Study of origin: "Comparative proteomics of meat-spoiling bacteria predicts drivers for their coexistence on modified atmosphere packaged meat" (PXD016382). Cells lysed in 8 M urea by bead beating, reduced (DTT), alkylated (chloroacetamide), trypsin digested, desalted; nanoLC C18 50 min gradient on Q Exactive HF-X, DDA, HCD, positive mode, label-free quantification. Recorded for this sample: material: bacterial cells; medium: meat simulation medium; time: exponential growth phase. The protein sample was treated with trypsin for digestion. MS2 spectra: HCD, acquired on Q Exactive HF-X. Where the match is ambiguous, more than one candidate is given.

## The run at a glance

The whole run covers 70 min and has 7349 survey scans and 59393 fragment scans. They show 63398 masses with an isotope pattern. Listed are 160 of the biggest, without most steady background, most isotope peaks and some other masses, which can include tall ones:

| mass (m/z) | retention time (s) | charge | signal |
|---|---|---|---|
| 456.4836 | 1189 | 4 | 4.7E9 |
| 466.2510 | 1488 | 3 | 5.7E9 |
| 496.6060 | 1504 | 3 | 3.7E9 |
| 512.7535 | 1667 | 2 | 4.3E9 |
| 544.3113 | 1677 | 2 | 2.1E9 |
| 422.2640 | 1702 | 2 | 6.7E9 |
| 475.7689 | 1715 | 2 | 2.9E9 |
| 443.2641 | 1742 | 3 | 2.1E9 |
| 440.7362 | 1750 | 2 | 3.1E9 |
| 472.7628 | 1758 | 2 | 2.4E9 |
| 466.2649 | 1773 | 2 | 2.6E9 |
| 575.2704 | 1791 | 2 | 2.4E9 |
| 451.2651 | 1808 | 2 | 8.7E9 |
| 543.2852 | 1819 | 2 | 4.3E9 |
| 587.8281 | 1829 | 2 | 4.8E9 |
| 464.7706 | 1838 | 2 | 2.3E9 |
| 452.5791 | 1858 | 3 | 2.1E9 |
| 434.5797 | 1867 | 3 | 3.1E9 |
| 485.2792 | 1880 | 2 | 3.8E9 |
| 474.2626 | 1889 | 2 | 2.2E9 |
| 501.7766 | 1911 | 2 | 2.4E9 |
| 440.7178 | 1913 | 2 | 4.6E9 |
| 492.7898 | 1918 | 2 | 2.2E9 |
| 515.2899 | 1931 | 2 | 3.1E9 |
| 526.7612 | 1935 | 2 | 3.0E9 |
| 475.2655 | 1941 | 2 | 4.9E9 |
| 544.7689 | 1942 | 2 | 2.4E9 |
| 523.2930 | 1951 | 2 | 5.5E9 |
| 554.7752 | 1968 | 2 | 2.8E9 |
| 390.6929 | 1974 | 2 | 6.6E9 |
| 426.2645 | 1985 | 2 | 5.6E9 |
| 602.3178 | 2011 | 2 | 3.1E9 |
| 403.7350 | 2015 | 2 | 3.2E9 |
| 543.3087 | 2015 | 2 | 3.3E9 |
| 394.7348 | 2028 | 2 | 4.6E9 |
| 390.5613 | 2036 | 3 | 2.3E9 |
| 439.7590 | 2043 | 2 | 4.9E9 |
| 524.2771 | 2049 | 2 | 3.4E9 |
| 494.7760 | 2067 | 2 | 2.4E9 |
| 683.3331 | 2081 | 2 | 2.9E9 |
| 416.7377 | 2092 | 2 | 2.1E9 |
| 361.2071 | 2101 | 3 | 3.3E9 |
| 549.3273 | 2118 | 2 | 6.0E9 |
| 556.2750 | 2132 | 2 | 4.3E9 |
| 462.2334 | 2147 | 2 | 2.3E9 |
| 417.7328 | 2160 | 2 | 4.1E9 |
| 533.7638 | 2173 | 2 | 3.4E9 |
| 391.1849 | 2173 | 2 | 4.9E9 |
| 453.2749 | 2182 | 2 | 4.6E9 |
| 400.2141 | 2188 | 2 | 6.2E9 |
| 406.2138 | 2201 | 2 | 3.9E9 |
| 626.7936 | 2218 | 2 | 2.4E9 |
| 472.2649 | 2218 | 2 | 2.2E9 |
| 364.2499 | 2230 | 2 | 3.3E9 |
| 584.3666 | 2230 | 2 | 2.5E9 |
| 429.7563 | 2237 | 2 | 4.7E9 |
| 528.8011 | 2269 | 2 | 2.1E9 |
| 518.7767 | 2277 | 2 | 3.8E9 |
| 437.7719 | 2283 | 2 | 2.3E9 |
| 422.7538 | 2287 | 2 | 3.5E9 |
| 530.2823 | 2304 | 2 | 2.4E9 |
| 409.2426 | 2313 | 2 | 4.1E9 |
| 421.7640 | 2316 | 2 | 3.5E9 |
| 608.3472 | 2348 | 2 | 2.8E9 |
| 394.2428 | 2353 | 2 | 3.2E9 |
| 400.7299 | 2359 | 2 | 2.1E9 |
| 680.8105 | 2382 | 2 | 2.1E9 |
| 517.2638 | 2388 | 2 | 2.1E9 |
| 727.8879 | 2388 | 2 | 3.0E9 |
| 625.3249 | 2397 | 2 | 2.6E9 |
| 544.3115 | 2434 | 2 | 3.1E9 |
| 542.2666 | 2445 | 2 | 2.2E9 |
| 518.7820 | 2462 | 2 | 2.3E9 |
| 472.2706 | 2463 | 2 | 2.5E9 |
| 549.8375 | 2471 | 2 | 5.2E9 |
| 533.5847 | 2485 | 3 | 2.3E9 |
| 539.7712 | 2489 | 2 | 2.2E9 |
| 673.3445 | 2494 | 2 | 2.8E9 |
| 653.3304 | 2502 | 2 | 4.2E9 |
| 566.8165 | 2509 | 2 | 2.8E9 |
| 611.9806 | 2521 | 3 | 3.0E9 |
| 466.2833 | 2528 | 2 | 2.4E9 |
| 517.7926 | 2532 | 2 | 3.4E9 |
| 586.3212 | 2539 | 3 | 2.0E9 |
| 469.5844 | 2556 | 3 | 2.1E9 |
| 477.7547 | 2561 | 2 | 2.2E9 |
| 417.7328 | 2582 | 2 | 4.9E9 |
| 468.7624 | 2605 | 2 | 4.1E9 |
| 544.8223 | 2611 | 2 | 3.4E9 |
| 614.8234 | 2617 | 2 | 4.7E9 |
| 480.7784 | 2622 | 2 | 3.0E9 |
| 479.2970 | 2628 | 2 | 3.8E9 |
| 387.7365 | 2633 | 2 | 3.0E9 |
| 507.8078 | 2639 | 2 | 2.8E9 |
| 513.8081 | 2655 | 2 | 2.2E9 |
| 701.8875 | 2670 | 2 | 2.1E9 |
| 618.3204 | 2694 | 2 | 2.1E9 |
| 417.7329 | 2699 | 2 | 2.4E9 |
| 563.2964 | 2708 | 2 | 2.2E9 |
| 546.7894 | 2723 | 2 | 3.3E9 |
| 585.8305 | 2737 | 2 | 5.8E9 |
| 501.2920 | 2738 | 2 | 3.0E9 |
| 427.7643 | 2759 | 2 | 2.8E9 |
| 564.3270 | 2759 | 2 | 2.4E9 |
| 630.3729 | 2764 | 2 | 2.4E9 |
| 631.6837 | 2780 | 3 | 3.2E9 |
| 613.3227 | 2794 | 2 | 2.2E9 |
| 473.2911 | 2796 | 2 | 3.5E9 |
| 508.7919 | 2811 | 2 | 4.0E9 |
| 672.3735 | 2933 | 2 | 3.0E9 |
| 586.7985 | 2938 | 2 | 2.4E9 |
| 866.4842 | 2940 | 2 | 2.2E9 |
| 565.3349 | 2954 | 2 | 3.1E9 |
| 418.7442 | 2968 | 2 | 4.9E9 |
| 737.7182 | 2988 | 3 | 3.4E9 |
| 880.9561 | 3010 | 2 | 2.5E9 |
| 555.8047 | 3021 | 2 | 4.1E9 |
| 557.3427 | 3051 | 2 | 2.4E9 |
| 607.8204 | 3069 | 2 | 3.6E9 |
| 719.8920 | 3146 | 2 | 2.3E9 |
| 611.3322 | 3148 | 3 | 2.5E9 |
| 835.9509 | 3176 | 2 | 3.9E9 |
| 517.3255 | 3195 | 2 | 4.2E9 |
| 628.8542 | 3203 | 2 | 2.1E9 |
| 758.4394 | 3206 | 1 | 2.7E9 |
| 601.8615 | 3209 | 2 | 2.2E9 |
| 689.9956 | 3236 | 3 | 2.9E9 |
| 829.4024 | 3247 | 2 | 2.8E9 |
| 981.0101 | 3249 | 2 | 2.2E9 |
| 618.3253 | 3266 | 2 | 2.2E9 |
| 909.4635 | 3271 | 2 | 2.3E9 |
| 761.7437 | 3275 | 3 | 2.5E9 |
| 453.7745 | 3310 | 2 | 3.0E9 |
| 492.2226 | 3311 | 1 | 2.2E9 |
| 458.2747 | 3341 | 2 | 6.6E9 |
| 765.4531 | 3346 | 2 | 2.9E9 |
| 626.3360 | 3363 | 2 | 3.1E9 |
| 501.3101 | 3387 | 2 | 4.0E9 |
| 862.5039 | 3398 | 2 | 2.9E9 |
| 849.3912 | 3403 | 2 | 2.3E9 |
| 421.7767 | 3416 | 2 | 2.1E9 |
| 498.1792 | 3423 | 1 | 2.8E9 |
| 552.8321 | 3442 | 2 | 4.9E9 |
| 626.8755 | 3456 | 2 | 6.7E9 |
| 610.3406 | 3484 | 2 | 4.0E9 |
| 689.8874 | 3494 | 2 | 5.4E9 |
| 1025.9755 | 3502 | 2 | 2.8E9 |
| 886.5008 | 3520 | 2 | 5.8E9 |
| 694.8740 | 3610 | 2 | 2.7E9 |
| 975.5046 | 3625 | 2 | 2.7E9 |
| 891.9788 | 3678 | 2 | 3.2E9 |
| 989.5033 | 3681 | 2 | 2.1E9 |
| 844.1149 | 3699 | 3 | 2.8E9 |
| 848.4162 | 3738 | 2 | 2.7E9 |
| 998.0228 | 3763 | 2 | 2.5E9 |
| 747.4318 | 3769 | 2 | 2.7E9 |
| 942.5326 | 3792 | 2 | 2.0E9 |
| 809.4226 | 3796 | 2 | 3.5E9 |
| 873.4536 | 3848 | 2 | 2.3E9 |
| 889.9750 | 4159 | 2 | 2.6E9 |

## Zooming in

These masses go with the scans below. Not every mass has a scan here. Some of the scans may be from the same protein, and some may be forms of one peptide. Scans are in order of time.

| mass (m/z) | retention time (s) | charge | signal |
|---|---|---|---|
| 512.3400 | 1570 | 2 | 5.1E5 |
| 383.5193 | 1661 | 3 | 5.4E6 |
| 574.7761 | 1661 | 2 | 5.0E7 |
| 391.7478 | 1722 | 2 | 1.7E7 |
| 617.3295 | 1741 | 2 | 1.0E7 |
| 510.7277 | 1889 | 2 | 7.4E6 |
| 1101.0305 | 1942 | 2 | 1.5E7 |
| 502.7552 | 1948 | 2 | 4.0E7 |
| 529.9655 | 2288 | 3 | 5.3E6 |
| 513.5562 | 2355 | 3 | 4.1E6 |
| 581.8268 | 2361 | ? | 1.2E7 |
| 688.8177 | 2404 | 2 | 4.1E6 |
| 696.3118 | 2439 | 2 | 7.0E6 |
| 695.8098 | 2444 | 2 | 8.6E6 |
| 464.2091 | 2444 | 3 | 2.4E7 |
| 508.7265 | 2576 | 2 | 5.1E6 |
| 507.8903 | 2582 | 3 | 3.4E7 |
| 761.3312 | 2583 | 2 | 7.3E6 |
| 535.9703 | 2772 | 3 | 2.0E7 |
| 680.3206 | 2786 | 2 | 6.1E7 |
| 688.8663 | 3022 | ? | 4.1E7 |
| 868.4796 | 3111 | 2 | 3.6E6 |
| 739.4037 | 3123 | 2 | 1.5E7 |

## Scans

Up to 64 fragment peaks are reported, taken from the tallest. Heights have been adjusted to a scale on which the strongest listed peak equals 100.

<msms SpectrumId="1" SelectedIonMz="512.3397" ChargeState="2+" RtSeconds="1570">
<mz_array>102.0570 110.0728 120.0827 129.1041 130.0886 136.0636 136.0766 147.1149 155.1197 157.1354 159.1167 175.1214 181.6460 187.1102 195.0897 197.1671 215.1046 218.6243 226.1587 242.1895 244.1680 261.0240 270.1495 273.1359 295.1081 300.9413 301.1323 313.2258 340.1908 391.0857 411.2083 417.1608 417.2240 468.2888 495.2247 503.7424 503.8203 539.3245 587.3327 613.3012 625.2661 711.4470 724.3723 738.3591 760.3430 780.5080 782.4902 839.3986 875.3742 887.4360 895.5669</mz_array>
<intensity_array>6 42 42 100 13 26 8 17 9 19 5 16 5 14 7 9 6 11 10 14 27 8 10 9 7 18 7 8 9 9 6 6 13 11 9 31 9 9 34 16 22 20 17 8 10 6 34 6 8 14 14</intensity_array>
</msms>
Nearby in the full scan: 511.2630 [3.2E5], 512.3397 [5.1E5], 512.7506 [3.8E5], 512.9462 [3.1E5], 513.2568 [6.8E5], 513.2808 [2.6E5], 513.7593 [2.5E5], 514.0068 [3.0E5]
Explained peaks:
- y1, 147.11
- y2, 244.17
- y6, 711.45
- y7, 782.49
- y8, 895.57
- b2, 242.19
- b3, 313.23
- b5, 539.32
- b7, 780.51
- y1-18, 129.10
- y1-17, 130.09
- y2-18, 226.16
- precursor-17^2, 503.82
- int PEL, 340.19
- int PELK, 468.29
- Imm-E, 102.06
Candidate: KIAPELKPK
Confidence: confident, 99%

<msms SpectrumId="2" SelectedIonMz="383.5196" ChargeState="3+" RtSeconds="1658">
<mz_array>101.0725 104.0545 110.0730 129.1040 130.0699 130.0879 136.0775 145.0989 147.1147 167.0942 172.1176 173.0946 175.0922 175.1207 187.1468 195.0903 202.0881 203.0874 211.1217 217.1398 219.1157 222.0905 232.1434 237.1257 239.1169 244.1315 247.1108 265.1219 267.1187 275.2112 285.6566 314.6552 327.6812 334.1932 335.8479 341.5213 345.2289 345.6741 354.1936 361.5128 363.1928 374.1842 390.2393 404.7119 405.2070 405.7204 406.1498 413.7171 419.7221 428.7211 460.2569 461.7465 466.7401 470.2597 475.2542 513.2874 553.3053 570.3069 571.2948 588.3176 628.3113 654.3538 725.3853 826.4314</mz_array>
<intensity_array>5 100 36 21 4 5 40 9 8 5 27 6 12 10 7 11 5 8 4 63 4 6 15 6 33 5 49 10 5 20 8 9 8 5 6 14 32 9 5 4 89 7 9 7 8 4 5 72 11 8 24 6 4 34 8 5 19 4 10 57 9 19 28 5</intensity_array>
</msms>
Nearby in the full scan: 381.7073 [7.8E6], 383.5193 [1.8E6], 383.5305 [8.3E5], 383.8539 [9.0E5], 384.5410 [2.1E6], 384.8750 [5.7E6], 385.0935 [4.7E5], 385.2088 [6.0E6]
Explained peaks:
- y1, 147.11
- y2, 275.21
- y3, 390.24
- y4, 553.31
- y5, 654.35
- y5^2, 327.68
- y6, 725.39
- y7^2, 428.72
- y1-18, 129.10
- y1-17, 130.09
- y6-18^2, 354.19
- b3-18, 406.15
- a2, 265.12
- Imm-M, 104.05
- Imm-Y, 136.08
Candidate: EYMATYDKK
Confidence: confident, 99%

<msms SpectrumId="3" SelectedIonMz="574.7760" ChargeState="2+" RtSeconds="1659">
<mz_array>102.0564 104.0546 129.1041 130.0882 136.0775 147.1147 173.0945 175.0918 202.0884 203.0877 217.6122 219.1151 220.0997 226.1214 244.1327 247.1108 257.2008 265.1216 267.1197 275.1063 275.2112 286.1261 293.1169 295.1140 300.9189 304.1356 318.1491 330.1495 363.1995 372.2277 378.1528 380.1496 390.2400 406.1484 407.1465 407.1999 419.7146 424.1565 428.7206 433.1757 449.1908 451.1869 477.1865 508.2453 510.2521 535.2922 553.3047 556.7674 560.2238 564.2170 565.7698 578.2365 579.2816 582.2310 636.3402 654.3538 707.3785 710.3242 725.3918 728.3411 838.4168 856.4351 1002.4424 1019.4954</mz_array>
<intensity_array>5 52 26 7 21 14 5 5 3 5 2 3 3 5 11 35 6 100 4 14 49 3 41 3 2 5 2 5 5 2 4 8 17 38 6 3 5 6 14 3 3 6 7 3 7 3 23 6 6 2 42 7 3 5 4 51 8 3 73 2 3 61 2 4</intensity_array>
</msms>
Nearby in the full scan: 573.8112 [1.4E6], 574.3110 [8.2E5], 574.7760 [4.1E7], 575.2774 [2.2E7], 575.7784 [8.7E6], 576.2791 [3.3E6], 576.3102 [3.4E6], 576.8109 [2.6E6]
The same neutral mass as scan 2, at another charge and at about the same time. Shared peaks include that scan's y1, y2, y3, y4, y5, y6 and y7^2.
Explained peaks:
- y1, 147.11
- y2, 275.21
- y3, 390.24
- y4, 553.30
- y5, 654.35
- y6, 725.39
- y6^2, 363.20
- y7, 856.44
- y7^2, 428.72
- y8, 1019.50
- y8^2, 510.25
- b2, 293.12
- b3, 424.16
- b8, 1002.44
- y1-18, 129.10
- y1-17, 130.09
- y2-18, 257.20
- y3-18, 372.23
- y4-18, 535.29
- y5-18, 636.34
- y6-18, 707.38
- y7-18, 838.42
- y7-18^2, 419.71
- b2-18, 275.11
- b3-18, 406.15
- b4-18, 477.19
- b5-18, 578.24
- a1, 102.06
- a2, 265.12
- precursor-18^2, 565.77
- int AT, 173.09
- int MA-28, 175.09
- int MA, 203.09
- int DK, 244.13
- int YM-28, 267.12
- int MAT-18, 286.13
- int YM, 295.11
- int MAT, 304.14
- int TYD, 380.15
- int YDK, 407.20
- int ATYD, 451.19
- int TYDK, 508.25
- Imm-M, 104.05
- Imm-Y, 136.08
Candidate: EYMATYDKK
Confidence: confident, 99%

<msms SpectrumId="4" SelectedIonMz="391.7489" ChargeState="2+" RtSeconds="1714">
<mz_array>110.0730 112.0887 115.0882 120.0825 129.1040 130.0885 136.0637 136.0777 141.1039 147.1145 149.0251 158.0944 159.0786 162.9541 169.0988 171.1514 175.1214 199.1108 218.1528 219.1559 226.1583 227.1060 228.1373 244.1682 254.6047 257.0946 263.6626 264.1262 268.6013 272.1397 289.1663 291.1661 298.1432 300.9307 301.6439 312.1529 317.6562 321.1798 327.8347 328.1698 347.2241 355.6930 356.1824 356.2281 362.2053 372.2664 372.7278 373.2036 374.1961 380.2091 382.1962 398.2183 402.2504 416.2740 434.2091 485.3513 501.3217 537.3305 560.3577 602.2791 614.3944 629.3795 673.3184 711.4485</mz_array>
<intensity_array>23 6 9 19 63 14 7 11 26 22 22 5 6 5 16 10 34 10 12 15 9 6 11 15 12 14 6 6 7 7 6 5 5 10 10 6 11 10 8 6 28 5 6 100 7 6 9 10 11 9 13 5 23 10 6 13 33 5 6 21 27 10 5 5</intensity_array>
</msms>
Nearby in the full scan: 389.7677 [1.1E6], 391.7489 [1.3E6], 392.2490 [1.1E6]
Compared with scan 1, the neutral mass is about 241.18 Da lighter. The peaks in common include scan 1's y1, y2 and y6. Moved by the same mass: that scan's b5 to 298.14 (b3 here).
Explained peaks:
- y1, 147.11
- y2, 244.17
- y3, 372.27
- y4, 485.35
- y5, 614.39
- y6, 711.45
- y6^2, 356.23
- b2, 169.10
- b3, 298.14
- y1-18, 129.10
- y1-17, 130.09
- y2-18, 226.16
- y6-18^2, 347.22
- a2, 141.10
Candidate: APELKPK
Confidence: confident, 99%

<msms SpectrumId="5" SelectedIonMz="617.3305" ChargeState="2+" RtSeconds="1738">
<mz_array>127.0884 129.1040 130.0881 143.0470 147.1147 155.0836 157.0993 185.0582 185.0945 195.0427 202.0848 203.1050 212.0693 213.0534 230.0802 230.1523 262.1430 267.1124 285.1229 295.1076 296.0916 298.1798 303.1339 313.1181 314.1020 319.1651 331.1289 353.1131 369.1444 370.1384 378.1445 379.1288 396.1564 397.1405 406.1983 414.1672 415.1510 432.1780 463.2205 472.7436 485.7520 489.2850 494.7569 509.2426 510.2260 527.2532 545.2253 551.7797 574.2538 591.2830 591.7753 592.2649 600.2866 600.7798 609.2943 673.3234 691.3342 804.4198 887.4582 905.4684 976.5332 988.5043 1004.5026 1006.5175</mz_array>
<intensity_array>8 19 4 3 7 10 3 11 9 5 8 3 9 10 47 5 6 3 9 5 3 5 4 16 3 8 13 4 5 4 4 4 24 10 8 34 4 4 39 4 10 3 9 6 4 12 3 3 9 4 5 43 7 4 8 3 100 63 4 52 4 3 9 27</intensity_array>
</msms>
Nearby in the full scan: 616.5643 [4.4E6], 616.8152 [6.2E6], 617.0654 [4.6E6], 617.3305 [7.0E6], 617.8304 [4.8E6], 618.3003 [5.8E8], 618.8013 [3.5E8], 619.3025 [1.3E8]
Explained peaks:
- y1, 147.11
- y2, 262.14
- y9, 1004.50
- b2, 230.15
- y1-17, 130.09
Candidate: TKNTEADVLDK
Confidence: fairly confident, 90%

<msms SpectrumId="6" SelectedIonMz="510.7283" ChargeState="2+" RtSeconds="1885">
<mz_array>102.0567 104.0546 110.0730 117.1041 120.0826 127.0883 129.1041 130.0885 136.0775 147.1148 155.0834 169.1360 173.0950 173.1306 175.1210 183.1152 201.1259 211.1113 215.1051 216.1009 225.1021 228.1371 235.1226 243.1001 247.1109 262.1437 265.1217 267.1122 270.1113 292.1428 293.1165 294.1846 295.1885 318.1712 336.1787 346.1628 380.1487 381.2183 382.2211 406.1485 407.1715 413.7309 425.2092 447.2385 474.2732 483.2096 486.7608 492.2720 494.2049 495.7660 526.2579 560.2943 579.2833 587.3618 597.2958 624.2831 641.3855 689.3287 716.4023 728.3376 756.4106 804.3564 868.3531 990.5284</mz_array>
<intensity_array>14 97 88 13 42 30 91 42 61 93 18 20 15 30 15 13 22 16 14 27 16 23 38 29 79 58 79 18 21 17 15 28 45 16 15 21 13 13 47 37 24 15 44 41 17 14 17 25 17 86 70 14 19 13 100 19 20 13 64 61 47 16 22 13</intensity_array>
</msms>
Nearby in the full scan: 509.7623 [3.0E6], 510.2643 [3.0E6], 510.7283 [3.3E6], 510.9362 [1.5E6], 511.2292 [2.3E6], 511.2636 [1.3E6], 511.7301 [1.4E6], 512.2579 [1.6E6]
Against scan 2, the neutral mass is about 128.09 Da lighter. Shared peaks include that scan's y1. Moved by the same mass: scan 2's y3 to 262.14 (y2 here), y4 to 425.21 (y3 here), y5 to 526.26 (y4 here), y6 to 597.30 (y5 here).
Explained peaks:
- y1, 147.11
- y2, 262.14
- y3, 425.21
- y4, 526.26
- y5, 597.30
- y6, 728.34
- b2, 293.12
- y1-18, 129.10
- y1-17, 130.09
- y5-18, 579.28
- b3-18, 406.15
- a1, 102.06
- a2, 265.12
- int TYD, 380.15
- Imm-M, 104.05
- Imm-Y, 136.08
Candidate: EYMATYDK
Confidence: confident, 99%

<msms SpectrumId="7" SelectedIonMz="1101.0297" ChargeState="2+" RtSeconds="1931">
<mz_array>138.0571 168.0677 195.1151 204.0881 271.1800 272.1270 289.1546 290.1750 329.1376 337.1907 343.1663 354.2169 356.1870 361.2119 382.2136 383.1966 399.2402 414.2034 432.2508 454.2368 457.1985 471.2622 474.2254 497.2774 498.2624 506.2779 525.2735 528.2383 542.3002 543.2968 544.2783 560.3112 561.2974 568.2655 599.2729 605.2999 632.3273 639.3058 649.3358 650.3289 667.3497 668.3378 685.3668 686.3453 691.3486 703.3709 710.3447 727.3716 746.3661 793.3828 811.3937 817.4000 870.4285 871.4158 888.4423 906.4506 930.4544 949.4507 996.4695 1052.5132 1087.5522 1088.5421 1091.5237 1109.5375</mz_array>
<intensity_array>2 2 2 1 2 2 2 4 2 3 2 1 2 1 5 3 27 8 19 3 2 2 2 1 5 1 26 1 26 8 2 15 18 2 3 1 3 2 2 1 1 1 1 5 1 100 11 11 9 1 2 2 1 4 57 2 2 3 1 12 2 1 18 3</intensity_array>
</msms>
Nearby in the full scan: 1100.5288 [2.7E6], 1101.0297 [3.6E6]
Explained peaks: nothing assigned
Candidate: unassigned

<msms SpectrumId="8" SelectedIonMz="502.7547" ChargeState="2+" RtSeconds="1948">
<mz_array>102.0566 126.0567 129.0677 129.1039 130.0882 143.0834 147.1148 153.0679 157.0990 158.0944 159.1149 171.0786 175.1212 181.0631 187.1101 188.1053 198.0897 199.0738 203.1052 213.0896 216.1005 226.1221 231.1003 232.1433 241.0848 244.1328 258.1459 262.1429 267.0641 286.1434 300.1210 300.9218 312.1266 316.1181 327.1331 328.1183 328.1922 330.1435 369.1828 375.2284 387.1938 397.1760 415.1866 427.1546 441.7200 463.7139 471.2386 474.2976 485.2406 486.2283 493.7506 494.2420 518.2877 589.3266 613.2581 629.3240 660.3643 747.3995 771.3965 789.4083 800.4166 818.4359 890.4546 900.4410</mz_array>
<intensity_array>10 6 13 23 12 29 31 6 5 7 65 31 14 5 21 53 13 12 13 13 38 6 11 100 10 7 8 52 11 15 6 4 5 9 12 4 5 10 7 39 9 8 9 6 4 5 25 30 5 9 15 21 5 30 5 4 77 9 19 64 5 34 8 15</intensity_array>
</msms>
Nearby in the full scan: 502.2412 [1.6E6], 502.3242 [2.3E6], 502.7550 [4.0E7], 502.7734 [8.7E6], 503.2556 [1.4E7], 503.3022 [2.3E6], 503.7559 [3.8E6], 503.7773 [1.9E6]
Explained peaks:
- y1, 147.11
- y2, 262.14
- y3, 375.23
- y4, 474.30
- y5, 589.33
- y6, 660.36
- y7, 789.41
- y8, 890.45
- b2, 216.10
- y1-18, 129.10
- y1-17, 130.09
- y2-18, 244.13
- y7-18, 771.40
- b2-18, 198.09
- b2-17, 199.07
- b3-18, 327.13
- b3-17, 328.12
- b6-17, 613.26
- a2, 188.11
- precursor-18^2, 493.75
- precursor-17^2, 494.24
- int TE-28, 203.11
- int TE-18, 213.09
- int TE, 231.10
- int ADV, 286.14
- int EAD, 316.12
- int DVL, 328.19
- int EADV, 415.19
- Imm-E, 102.06
Candidate: NTEADVLDK
Confidence: confident, 99%

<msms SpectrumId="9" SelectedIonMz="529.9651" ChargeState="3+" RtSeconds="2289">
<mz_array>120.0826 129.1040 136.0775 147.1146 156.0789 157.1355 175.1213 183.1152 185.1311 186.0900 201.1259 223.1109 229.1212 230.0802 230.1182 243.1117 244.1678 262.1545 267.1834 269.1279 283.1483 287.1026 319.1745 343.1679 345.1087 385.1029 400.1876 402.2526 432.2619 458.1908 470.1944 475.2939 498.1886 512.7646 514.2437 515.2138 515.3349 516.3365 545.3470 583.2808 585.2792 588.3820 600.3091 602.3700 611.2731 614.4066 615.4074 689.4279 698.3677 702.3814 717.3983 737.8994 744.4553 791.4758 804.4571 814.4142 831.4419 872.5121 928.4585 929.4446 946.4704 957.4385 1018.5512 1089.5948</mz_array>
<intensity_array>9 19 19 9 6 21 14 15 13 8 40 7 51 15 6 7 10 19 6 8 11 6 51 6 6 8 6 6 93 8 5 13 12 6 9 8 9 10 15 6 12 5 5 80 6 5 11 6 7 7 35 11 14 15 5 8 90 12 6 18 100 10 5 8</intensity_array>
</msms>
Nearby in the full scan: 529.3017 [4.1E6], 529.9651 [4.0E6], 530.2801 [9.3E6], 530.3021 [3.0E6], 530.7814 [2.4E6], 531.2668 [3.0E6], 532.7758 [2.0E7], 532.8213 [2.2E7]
Explained peaks: nothing assigned
Candidate: no peptide assigned

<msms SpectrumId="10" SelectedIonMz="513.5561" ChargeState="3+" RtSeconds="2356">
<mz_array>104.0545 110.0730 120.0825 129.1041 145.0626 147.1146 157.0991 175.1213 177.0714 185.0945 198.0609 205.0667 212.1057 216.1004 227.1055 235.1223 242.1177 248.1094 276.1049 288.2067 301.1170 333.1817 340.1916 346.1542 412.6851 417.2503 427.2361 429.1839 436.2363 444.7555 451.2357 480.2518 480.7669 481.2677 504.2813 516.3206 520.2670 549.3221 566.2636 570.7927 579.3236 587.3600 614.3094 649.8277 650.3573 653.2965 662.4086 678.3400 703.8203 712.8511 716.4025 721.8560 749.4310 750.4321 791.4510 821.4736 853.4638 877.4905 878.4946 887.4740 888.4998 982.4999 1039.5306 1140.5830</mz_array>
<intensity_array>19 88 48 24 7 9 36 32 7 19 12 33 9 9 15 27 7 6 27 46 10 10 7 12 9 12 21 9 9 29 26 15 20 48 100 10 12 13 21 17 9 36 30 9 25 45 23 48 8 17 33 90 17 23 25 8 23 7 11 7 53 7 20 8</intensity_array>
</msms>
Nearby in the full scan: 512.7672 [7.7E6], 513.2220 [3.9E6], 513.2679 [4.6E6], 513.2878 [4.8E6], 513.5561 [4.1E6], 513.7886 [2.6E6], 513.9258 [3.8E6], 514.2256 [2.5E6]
Explained peaks:
- y1, 175.12
- y3, 451.24
- y4, 566.26
- y5, 653.30
- Imm-M, 104.05
- Imm-F, 120.08
Candidate: MM[+15.9949]DKDTFSDFER selected as M+1
Confidence: doubtful, 30%
Alternative assignments: M[+15.9949]MDKDTFSDFER selected as M+1 [doubtful, 20%]; something unlisted [tentative, 50%]

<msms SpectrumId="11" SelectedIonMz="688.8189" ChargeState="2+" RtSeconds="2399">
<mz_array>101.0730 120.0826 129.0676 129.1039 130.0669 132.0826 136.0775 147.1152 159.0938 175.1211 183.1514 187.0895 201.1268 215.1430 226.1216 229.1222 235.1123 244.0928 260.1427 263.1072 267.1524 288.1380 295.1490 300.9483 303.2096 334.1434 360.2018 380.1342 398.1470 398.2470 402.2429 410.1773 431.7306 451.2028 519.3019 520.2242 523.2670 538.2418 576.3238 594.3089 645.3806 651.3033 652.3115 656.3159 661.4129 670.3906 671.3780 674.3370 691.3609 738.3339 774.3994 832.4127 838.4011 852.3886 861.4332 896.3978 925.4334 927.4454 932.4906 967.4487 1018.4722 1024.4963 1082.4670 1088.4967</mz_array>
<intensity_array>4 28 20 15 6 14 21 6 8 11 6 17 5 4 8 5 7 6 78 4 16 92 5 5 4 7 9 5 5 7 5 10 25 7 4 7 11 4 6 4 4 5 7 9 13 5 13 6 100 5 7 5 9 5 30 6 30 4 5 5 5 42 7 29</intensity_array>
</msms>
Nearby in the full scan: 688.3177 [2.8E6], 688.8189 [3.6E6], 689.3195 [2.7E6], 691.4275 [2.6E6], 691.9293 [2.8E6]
Explained peaks:
- y1, 175.12
- y3, 360.20
- y4, 523.27
- y5, 594.31
- y6, 691.36
- y7, 838.40
- y8, 925.43
- y9, 1088.50
- b2, 288.14
- b3, 451.20
- b4, 538.24
- y6-17, 674.34
- y7-64, 774.40
- y8-64, 861.43
- y9-64, 1024.50
- b4-18, 520.22
- a2, 260.14
- precursor-64^2, 656.32
- int AY, 235.11
- Imm-Y, 136.08
- Imm-W, 159.09
Candidate: TWYSM[+15.9949]PAYANR selected as M+1
Confidence: confident, 99%

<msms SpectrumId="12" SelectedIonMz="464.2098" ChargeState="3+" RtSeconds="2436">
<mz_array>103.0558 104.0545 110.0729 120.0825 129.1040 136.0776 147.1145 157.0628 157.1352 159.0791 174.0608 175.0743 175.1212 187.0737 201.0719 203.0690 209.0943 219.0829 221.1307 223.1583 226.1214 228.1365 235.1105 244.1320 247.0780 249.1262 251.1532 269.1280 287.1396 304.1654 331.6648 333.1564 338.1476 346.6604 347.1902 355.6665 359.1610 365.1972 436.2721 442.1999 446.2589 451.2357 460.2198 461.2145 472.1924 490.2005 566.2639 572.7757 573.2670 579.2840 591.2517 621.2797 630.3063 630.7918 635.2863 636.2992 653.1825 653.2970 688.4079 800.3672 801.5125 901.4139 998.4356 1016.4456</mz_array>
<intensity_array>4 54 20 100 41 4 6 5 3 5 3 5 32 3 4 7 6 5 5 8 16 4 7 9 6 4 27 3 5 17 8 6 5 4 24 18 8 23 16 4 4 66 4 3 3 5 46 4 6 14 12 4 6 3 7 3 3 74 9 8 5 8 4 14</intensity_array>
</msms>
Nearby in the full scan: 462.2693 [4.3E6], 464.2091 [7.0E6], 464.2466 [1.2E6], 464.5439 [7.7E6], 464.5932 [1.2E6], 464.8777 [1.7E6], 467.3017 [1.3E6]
Explained peaks:
- y1, 175.12
- y2, 304.17
- y3, 451.24
- y3^2, 226.12
- y4, 566.26
- y5, 653.30
- y6, 800.37
- y7, 901.41
- y8, 1016.45
- y9^2, 572.78
- b2, 247.08
- b4, 490.20
- b5, 591.25
- y2-17, 287.14
- y5-18, 635.29
- y8-18, 998.44
- y10-18^2, 621.28
- b4-18, 472.19
- a2, 219.08
- int SD-28, 175.07
- int SD, 203.07
- int TF-28, 221.13
- int FS, 235.11
- int DK, 244.13
- int TF, 249.13
- int DKD, 359.16
- Imm-M, 104.05
- Imm-F, 120.08
Candidate: MDKDTFSDFER
Confidence: confident, 99%

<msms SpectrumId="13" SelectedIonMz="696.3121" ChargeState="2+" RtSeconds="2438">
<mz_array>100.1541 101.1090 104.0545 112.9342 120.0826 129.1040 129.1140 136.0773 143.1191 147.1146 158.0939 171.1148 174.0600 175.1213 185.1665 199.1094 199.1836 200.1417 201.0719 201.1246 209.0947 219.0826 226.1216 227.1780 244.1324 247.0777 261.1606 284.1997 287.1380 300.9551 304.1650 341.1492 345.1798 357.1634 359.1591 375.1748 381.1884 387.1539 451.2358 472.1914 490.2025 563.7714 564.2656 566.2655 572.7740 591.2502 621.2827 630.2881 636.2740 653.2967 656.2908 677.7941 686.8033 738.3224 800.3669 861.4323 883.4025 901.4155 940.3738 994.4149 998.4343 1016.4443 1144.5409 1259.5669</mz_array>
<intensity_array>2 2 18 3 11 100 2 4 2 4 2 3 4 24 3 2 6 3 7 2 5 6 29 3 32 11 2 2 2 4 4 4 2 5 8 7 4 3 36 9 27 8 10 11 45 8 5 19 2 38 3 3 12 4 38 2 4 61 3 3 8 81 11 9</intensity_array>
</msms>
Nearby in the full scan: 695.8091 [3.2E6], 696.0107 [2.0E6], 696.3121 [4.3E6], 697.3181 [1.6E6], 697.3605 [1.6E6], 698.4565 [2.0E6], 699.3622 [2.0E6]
Explained peaks:
- y1, 175.12
- y2, 304.17
- y3, 451.24
- y4, 566.27
- y5, 653.30
- y6, 800.37
- y7, 901.42
- y8, 1016.44
- y9, 1144.54
- y9^2, 572.77
- y10, 1259.57
- y10^2, 630.29
- b2, 247.08
- b3, 375.17
- b4, 490.20
- b5, 591.25
- b6, 738.32
- y1-17, 158.09
- y2-17, 287.14
- y5-17, 636.27
- y7-18, 883.40
- y8-18, 998.43
- y9-18^2, 563.77
- y9-17^2, 564.27
- y10-18^2, 621.28
- b3-18, 357.16
- b4-18, 472.19
- a2, 219.08
- precursor-18^2, 686.80
- int DK, 244.13
- int KDT, 345.18
- int DKD, 359.16
- Imm-K, 101.11
- Imm-M, 104.05
- Imm-F, 120.08
- Imm-R, 129.11
Candidate: MDKDTFSDFER selected as M+1
Confidence: confident, 99%

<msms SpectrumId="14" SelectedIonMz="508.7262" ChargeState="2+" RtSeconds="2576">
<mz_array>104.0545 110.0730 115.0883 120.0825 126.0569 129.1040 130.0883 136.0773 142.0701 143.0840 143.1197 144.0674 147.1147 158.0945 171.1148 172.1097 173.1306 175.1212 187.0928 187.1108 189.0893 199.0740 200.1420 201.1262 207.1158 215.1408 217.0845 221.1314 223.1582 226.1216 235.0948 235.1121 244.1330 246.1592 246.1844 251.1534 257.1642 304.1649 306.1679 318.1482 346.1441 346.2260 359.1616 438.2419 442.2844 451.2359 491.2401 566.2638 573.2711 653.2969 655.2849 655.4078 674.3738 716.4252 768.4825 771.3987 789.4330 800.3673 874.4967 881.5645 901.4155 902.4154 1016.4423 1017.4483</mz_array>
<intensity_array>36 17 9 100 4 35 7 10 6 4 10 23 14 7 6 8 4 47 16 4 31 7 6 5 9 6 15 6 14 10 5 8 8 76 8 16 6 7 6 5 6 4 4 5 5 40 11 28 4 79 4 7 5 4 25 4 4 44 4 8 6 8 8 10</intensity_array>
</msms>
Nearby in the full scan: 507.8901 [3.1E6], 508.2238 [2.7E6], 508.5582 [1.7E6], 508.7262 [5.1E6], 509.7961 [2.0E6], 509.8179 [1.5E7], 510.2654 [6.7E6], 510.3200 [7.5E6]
Relative to scan 12, this peptide measures about 374.17 Da lighter. The peaks in common include scan 12's y1, y2, y3, y4, y5, y6 and y7. Shifted by that mass: that scan's b5 to 217.08 (b2 here).
Explained peaks:
- y1, 175.12
- y2, 304.16
- y3, 451.24
- y4, 566.26
- y5, 653.30
- y6, 800.37
- y7, 901.42
- b2, 217.08
- y1-17, 158.09
- y5-18^2, 318.15
- b2-18, 199.07
- b3-18, 346.14
- a2, 189.09
- precursor, 1016.44
- int FS-28, 207.12
- int FS, 235.11
- Imm-F, 120.08
- precursor isotope, 1017.45
Candidate: DTFSDFER
Confidence: confident, 99%

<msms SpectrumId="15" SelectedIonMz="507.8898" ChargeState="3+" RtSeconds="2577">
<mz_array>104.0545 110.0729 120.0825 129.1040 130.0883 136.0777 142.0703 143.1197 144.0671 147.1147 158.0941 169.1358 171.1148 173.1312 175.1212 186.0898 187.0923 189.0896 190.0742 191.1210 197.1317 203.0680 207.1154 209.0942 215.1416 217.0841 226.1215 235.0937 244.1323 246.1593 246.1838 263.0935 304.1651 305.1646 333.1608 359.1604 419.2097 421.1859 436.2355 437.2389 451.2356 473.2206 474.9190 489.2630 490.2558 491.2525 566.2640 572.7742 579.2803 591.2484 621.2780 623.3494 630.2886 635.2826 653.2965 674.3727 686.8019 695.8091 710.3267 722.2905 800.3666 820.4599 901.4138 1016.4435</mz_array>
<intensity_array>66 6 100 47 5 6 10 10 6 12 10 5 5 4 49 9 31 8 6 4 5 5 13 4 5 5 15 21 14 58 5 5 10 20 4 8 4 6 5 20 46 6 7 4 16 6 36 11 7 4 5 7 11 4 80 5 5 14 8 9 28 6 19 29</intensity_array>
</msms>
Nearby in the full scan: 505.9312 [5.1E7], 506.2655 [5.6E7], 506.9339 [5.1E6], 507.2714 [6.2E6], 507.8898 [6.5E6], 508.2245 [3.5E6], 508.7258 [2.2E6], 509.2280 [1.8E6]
Compared with scan 12, the neutral mass is about 131.04 Da heavier. Recurring here: that scan's y3, y3^2, y4, y5, y6, y7, y8 and y9^2. Moved by the same mass: scan 12's b5 to 722.29 (b6 here).
Explained peaks:
- y1, 175.12
- y2, 304.17
- y3, 451.24
- y3^2, 226.12
- y4, 566.26
- y5, 653.30
- y6, 800.37
- y7, 901.41
- y8, 1016.44
- y9^2, 572.77
- y10^2, 630.29
- y11^2, 695.81
- b2, 263.09
- b6, 722.29
- y1-17, 158.09
- y5-18, 635.28
- y10-18^2, 621.28
- y11-18^2, 686.80
- a2, 235.09
- int DT-28, 189.09
- int SD, 203.07
- int DT, 217.08
- int DK, 244.13
- int DKD, 359.16
- Imm-M, 104.05
- Imm-F, 120.08
Candidate: MMDKDTFSDFER
Confidence: confident, 99%

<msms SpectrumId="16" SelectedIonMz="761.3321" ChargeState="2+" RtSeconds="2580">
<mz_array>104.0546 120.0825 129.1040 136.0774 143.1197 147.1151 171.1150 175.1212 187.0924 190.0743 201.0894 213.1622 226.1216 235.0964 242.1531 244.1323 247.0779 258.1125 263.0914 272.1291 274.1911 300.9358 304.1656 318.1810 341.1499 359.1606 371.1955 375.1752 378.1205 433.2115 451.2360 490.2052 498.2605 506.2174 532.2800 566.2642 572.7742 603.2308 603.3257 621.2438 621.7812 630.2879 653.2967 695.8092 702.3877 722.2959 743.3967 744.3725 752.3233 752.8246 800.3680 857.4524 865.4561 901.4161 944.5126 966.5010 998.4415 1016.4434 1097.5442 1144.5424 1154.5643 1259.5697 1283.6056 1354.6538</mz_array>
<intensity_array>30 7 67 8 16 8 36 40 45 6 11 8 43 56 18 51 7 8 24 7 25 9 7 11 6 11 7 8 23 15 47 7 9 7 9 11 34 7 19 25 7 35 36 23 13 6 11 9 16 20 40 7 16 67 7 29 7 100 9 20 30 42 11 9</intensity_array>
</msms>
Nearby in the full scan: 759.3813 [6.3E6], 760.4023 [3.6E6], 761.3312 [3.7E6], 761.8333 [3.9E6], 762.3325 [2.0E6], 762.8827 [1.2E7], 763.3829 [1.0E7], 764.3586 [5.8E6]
The same neutral mass as scan 15, in a different charge state and at about the same time. The peaks in common include scan 15's y4, y5, y6, y7, y8, y9^2, y10^2 and y11^2.
Explained peaks:
- y1, 175.12
- y2, 304.17
- y3, 451.24
- y4, 566.26
- y5, 653.30
- y6, 800.37
- y7, 901.42
- y8, 1016.44
- y9, 1144.54
- y9^2, 572.77
- y10, 1259.57
- y10^2, 630.29
- y11^2, 695.81
- b2, 263.09
- b3, 378.12
- b4, 506.22
- b5, 621.24
- b6, 722.30
- y8-18, 998.44
- y10-17^2, 621.78
- b5-18, 603.23
- a2, 235.10
- precursor-18^2, 752.32
- precursor-17^2, 752.82
- int DK, 244.13
- int MD, 247.08
- int DKD, 359.16
- int MDK, 375.18
- int MDKD, 490.21
- Imm-M, 104.05
- Imm-F, 120.08
Candidate: MMDKDTFSDFER
Confidence: confident, 99%

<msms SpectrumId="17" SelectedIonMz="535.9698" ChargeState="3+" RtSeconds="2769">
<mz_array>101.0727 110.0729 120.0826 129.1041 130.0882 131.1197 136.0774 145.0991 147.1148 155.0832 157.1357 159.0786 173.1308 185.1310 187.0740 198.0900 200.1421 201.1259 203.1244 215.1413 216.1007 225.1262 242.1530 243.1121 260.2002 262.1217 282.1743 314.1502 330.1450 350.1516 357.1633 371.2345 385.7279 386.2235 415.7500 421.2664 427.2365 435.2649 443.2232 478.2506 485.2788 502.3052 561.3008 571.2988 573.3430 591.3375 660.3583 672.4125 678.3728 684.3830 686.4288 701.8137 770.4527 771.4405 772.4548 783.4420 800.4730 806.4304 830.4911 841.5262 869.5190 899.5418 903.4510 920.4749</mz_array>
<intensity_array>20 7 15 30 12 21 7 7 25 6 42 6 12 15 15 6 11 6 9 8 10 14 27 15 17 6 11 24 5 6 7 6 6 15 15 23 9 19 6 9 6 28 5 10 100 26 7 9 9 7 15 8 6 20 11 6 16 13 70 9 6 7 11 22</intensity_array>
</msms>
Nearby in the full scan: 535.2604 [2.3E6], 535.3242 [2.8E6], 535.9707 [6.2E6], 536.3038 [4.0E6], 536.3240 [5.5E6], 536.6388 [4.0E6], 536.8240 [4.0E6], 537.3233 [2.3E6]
Explained peaks:
- y1, 147.11
- y2, 260.20
- y4, 502.31
- y5, 573.34
- y6, 686.43
- y7, 800.47
- b3, 478.25
- b4, 591.34
- b5, 678.37
- b6, 806.43
- b7, 920.47
- y1-18, 129.10
- y1-17, 130.09
- y3-17, 371.23
- y4-17, 485.28
- y7-17, 783.44
- b5-18, 660.36
- b7-17, 903.45
- int ANQ, 314.15
- int SQN, 330.15
- int QNIA, 427.24
- Imm-Q, 101.07
- Imm-Y, 136.08
Candidate: KYWLSQNIANQIK
Confidence: confident, 99%

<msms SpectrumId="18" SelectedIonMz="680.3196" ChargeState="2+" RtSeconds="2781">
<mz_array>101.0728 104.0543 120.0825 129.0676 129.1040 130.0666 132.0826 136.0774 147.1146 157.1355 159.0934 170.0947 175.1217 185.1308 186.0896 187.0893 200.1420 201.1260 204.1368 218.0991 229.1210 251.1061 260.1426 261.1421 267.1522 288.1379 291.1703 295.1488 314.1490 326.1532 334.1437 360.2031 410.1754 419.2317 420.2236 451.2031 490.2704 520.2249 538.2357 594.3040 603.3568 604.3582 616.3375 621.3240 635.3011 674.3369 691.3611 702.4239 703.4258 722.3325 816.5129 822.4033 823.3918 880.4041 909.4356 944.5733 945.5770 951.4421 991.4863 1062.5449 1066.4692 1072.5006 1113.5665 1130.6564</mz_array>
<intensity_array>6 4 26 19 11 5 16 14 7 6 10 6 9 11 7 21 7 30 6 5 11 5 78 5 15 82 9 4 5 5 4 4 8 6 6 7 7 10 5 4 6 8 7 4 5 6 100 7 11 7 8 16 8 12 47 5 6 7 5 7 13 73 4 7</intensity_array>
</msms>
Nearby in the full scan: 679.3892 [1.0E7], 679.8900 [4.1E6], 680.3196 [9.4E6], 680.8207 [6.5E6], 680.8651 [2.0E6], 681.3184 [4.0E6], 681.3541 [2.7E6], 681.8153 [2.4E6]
Explained peaks:
- y1, 175.12
- y3, 360.20
- y5, 594.30
- y6, 691.36
- y7, 822.40
- y8, 909.44
- y9, 1072.50
- b2, 288.14
- b3, 451.20
- b4, 538.24
- y6-17, 674.34
- b4-18, 520.22
- a2, 260.14
- int AN, 186.09
- int YS, 251.11
- Imm-M, 104.05
- Imm-Y, 136.08
- Imm-W, 159.09
Candidate: TWYSMPAYANR
Confidence: confident, 99%
Another precursor seems to contribute: DIGQQIVLAGSAGK (2+, m/z 678.89): y1 147.11, y2 204.14, b2 229.12, y5 419.23, y6 490.27, y7 603.36, y8 702.42

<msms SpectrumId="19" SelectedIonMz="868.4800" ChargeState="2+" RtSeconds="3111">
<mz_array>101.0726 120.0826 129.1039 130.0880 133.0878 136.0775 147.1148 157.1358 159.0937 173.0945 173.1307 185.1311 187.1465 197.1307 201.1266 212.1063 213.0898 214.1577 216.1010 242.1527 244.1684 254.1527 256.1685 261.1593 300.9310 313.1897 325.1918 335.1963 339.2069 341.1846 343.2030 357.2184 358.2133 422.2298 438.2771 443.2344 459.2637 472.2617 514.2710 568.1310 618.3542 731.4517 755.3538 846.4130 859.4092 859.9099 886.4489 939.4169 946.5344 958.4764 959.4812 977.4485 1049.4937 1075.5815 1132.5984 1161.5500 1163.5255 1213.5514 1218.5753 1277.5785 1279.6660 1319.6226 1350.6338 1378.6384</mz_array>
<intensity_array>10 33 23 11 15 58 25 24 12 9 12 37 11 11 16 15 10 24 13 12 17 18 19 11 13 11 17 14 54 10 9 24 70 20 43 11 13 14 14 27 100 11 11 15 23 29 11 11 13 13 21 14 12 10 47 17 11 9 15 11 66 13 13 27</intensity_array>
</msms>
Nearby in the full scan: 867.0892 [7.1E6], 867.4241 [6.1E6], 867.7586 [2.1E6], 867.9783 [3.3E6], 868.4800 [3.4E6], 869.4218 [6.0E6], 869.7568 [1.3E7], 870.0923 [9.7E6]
Explained peaks: nothing assigned
Candidate: none found

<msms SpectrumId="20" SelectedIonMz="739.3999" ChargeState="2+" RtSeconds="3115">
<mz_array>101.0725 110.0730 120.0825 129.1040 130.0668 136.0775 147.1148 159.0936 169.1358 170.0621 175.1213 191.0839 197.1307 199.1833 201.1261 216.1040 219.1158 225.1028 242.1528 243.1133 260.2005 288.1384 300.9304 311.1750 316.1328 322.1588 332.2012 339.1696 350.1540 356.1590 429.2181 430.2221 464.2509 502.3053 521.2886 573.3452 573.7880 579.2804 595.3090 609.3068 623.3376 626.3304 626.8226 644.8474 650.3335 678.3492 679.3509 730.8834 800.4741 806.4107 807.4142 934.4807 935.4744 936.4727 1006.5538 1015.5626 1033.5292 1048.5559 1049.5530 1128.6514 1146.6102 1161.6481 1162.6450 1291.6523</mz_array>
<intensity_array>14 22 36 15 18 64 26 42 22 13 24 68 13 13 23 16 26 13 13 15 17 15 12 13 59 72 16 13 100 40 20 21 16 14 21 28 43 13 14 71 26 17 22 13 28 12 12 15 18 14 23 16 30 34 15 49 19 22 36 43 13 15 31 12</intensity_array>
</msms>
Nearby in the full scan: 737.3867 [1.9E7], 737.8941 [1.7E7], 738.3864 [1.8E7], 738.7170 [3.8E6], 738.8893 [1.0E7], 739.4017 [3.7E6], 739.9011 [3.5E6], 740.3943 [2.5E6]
Compared with scan 17, the neutral mass is about 128.10 Da lighter. Recurring here: scan 17's y1, y2, y4, y5 and y7. Moved by the same mass: scan 17's b3 to 350.15 (b2 here).
Explained peaks:
- y1, 147.11
- y2, 260.20
- y4, 502.31
- y5, 573.35
- y7, 800.47
- y9, 1015.56
- y10, 1128.65
- b2, 350.15
- y1-18, 129.10
- a2, 322.16
- precursor-17^2, 730.88
- Imm-Q, 101.07
- Imm-Y, 136.08
- Imm-W, 159.09
Candidate: YWLSQNIANQIK
Confidence: confident, 99%

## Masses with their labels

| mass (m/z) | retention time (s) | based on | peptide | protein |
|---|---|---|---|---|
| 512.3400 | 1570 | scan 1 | KIAPELKPK | DUF1801 domain-containing protein (A0ABP2B8Q1) |
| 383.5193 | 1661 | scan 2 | EYMATYDKK | Pore-forming protein (A0A9Q3SUL5) |
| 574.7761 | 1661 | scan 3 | EYMATYDKK | Pore-forming protein (A0A9Q3SUL5) |
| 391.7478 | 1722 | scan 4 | APELKPK | DUF1801 domain-containing protein (A0ABP2B8Q1) |
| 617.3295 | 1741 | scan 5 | TKNTEADVLDK | DUF1801 domain-containing protein (A0ABP2B8Q1) |
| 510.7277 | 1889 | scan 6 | EYMATYDK | Pore-forming protein (A0A9Q3SUL5) |
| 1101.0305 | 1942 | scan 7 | unknown | - |
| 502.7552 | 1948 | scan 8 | NTEADVLDK | DUF1801 domain-containing protein (A0ABP2B8Q1) |
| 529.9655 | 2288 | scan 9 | unknown | - |
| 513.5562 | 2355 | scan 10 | MM[+15.9949]DKDTFSDFER selected as M+1 (only a guess) | DUF1801 domain-containing protein (A0ABP2B8Q1), if the peptide is right |
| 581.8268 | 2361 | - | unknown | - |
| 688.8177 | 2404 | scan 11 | TWYSM[+15.9949]PAYANR selected as M+1 | DUF1801 domain-containing protein (A0ABP2B8Q1) |
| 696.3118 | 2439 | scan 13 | MDKDTFSDFER selected as M+1 | DUF1801 domain-containing protein (A0ABP2B8Q1) |
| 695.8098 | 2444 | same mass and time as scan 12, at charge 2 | MDKDTFSDFER | DUF1801 domain-containing protein (A0ABP2B8Q1) |
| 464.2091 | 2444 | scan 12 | MDKDTFSDFER | DUF1801 domain-containing protein (A0ABP2B8Q1) |
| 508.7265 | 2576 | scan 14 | DTFSDFER | DUF1801 domain-containing protein (A0ABP2B8Q1) |
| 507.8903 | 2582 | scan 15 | MMDKDTFSDFER | DUF1801 domain-containing protein (A0ABP2B8Q1) |
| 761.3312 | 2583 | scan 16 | MMDKDTFSDFER | DUF1801 domain-containing protein (A0ABP2B8Q1) |
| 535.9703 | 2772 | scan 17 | KYWLSQNIANQIK | Pore-forming protein (A0A9Q3SUL5) |
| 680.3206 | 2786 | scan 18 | TWYSMPAYANR | DUF1801 domain-containing protein (A0ABP2B8Q1) |
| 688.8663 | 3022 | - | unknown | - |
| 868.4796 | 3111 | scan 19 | unknown | - |
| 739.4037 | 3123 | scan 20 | YWLSQNIANQIK | Pore-forming protein (A0A9Q3SUL5) |

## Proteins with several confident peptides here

- Scans 1, 4, 5, 8, 11, 12, 13, 14, 15, 16 and 18: 8 peptides of DUF1801 domain-containing protein (C122C_1689, A0ABP2B8Q1). These scans cover residues 1-12, 25-35 and 56-75 of its 137 residues. Scan 10 may belong here too.
- Scans 2, 3, 6, 17 and 20: 4 peptides of Pore-forming protein (C122C_0331, A0A9Q3SUL5). These scans cover residues 109-130 of its 133 residues.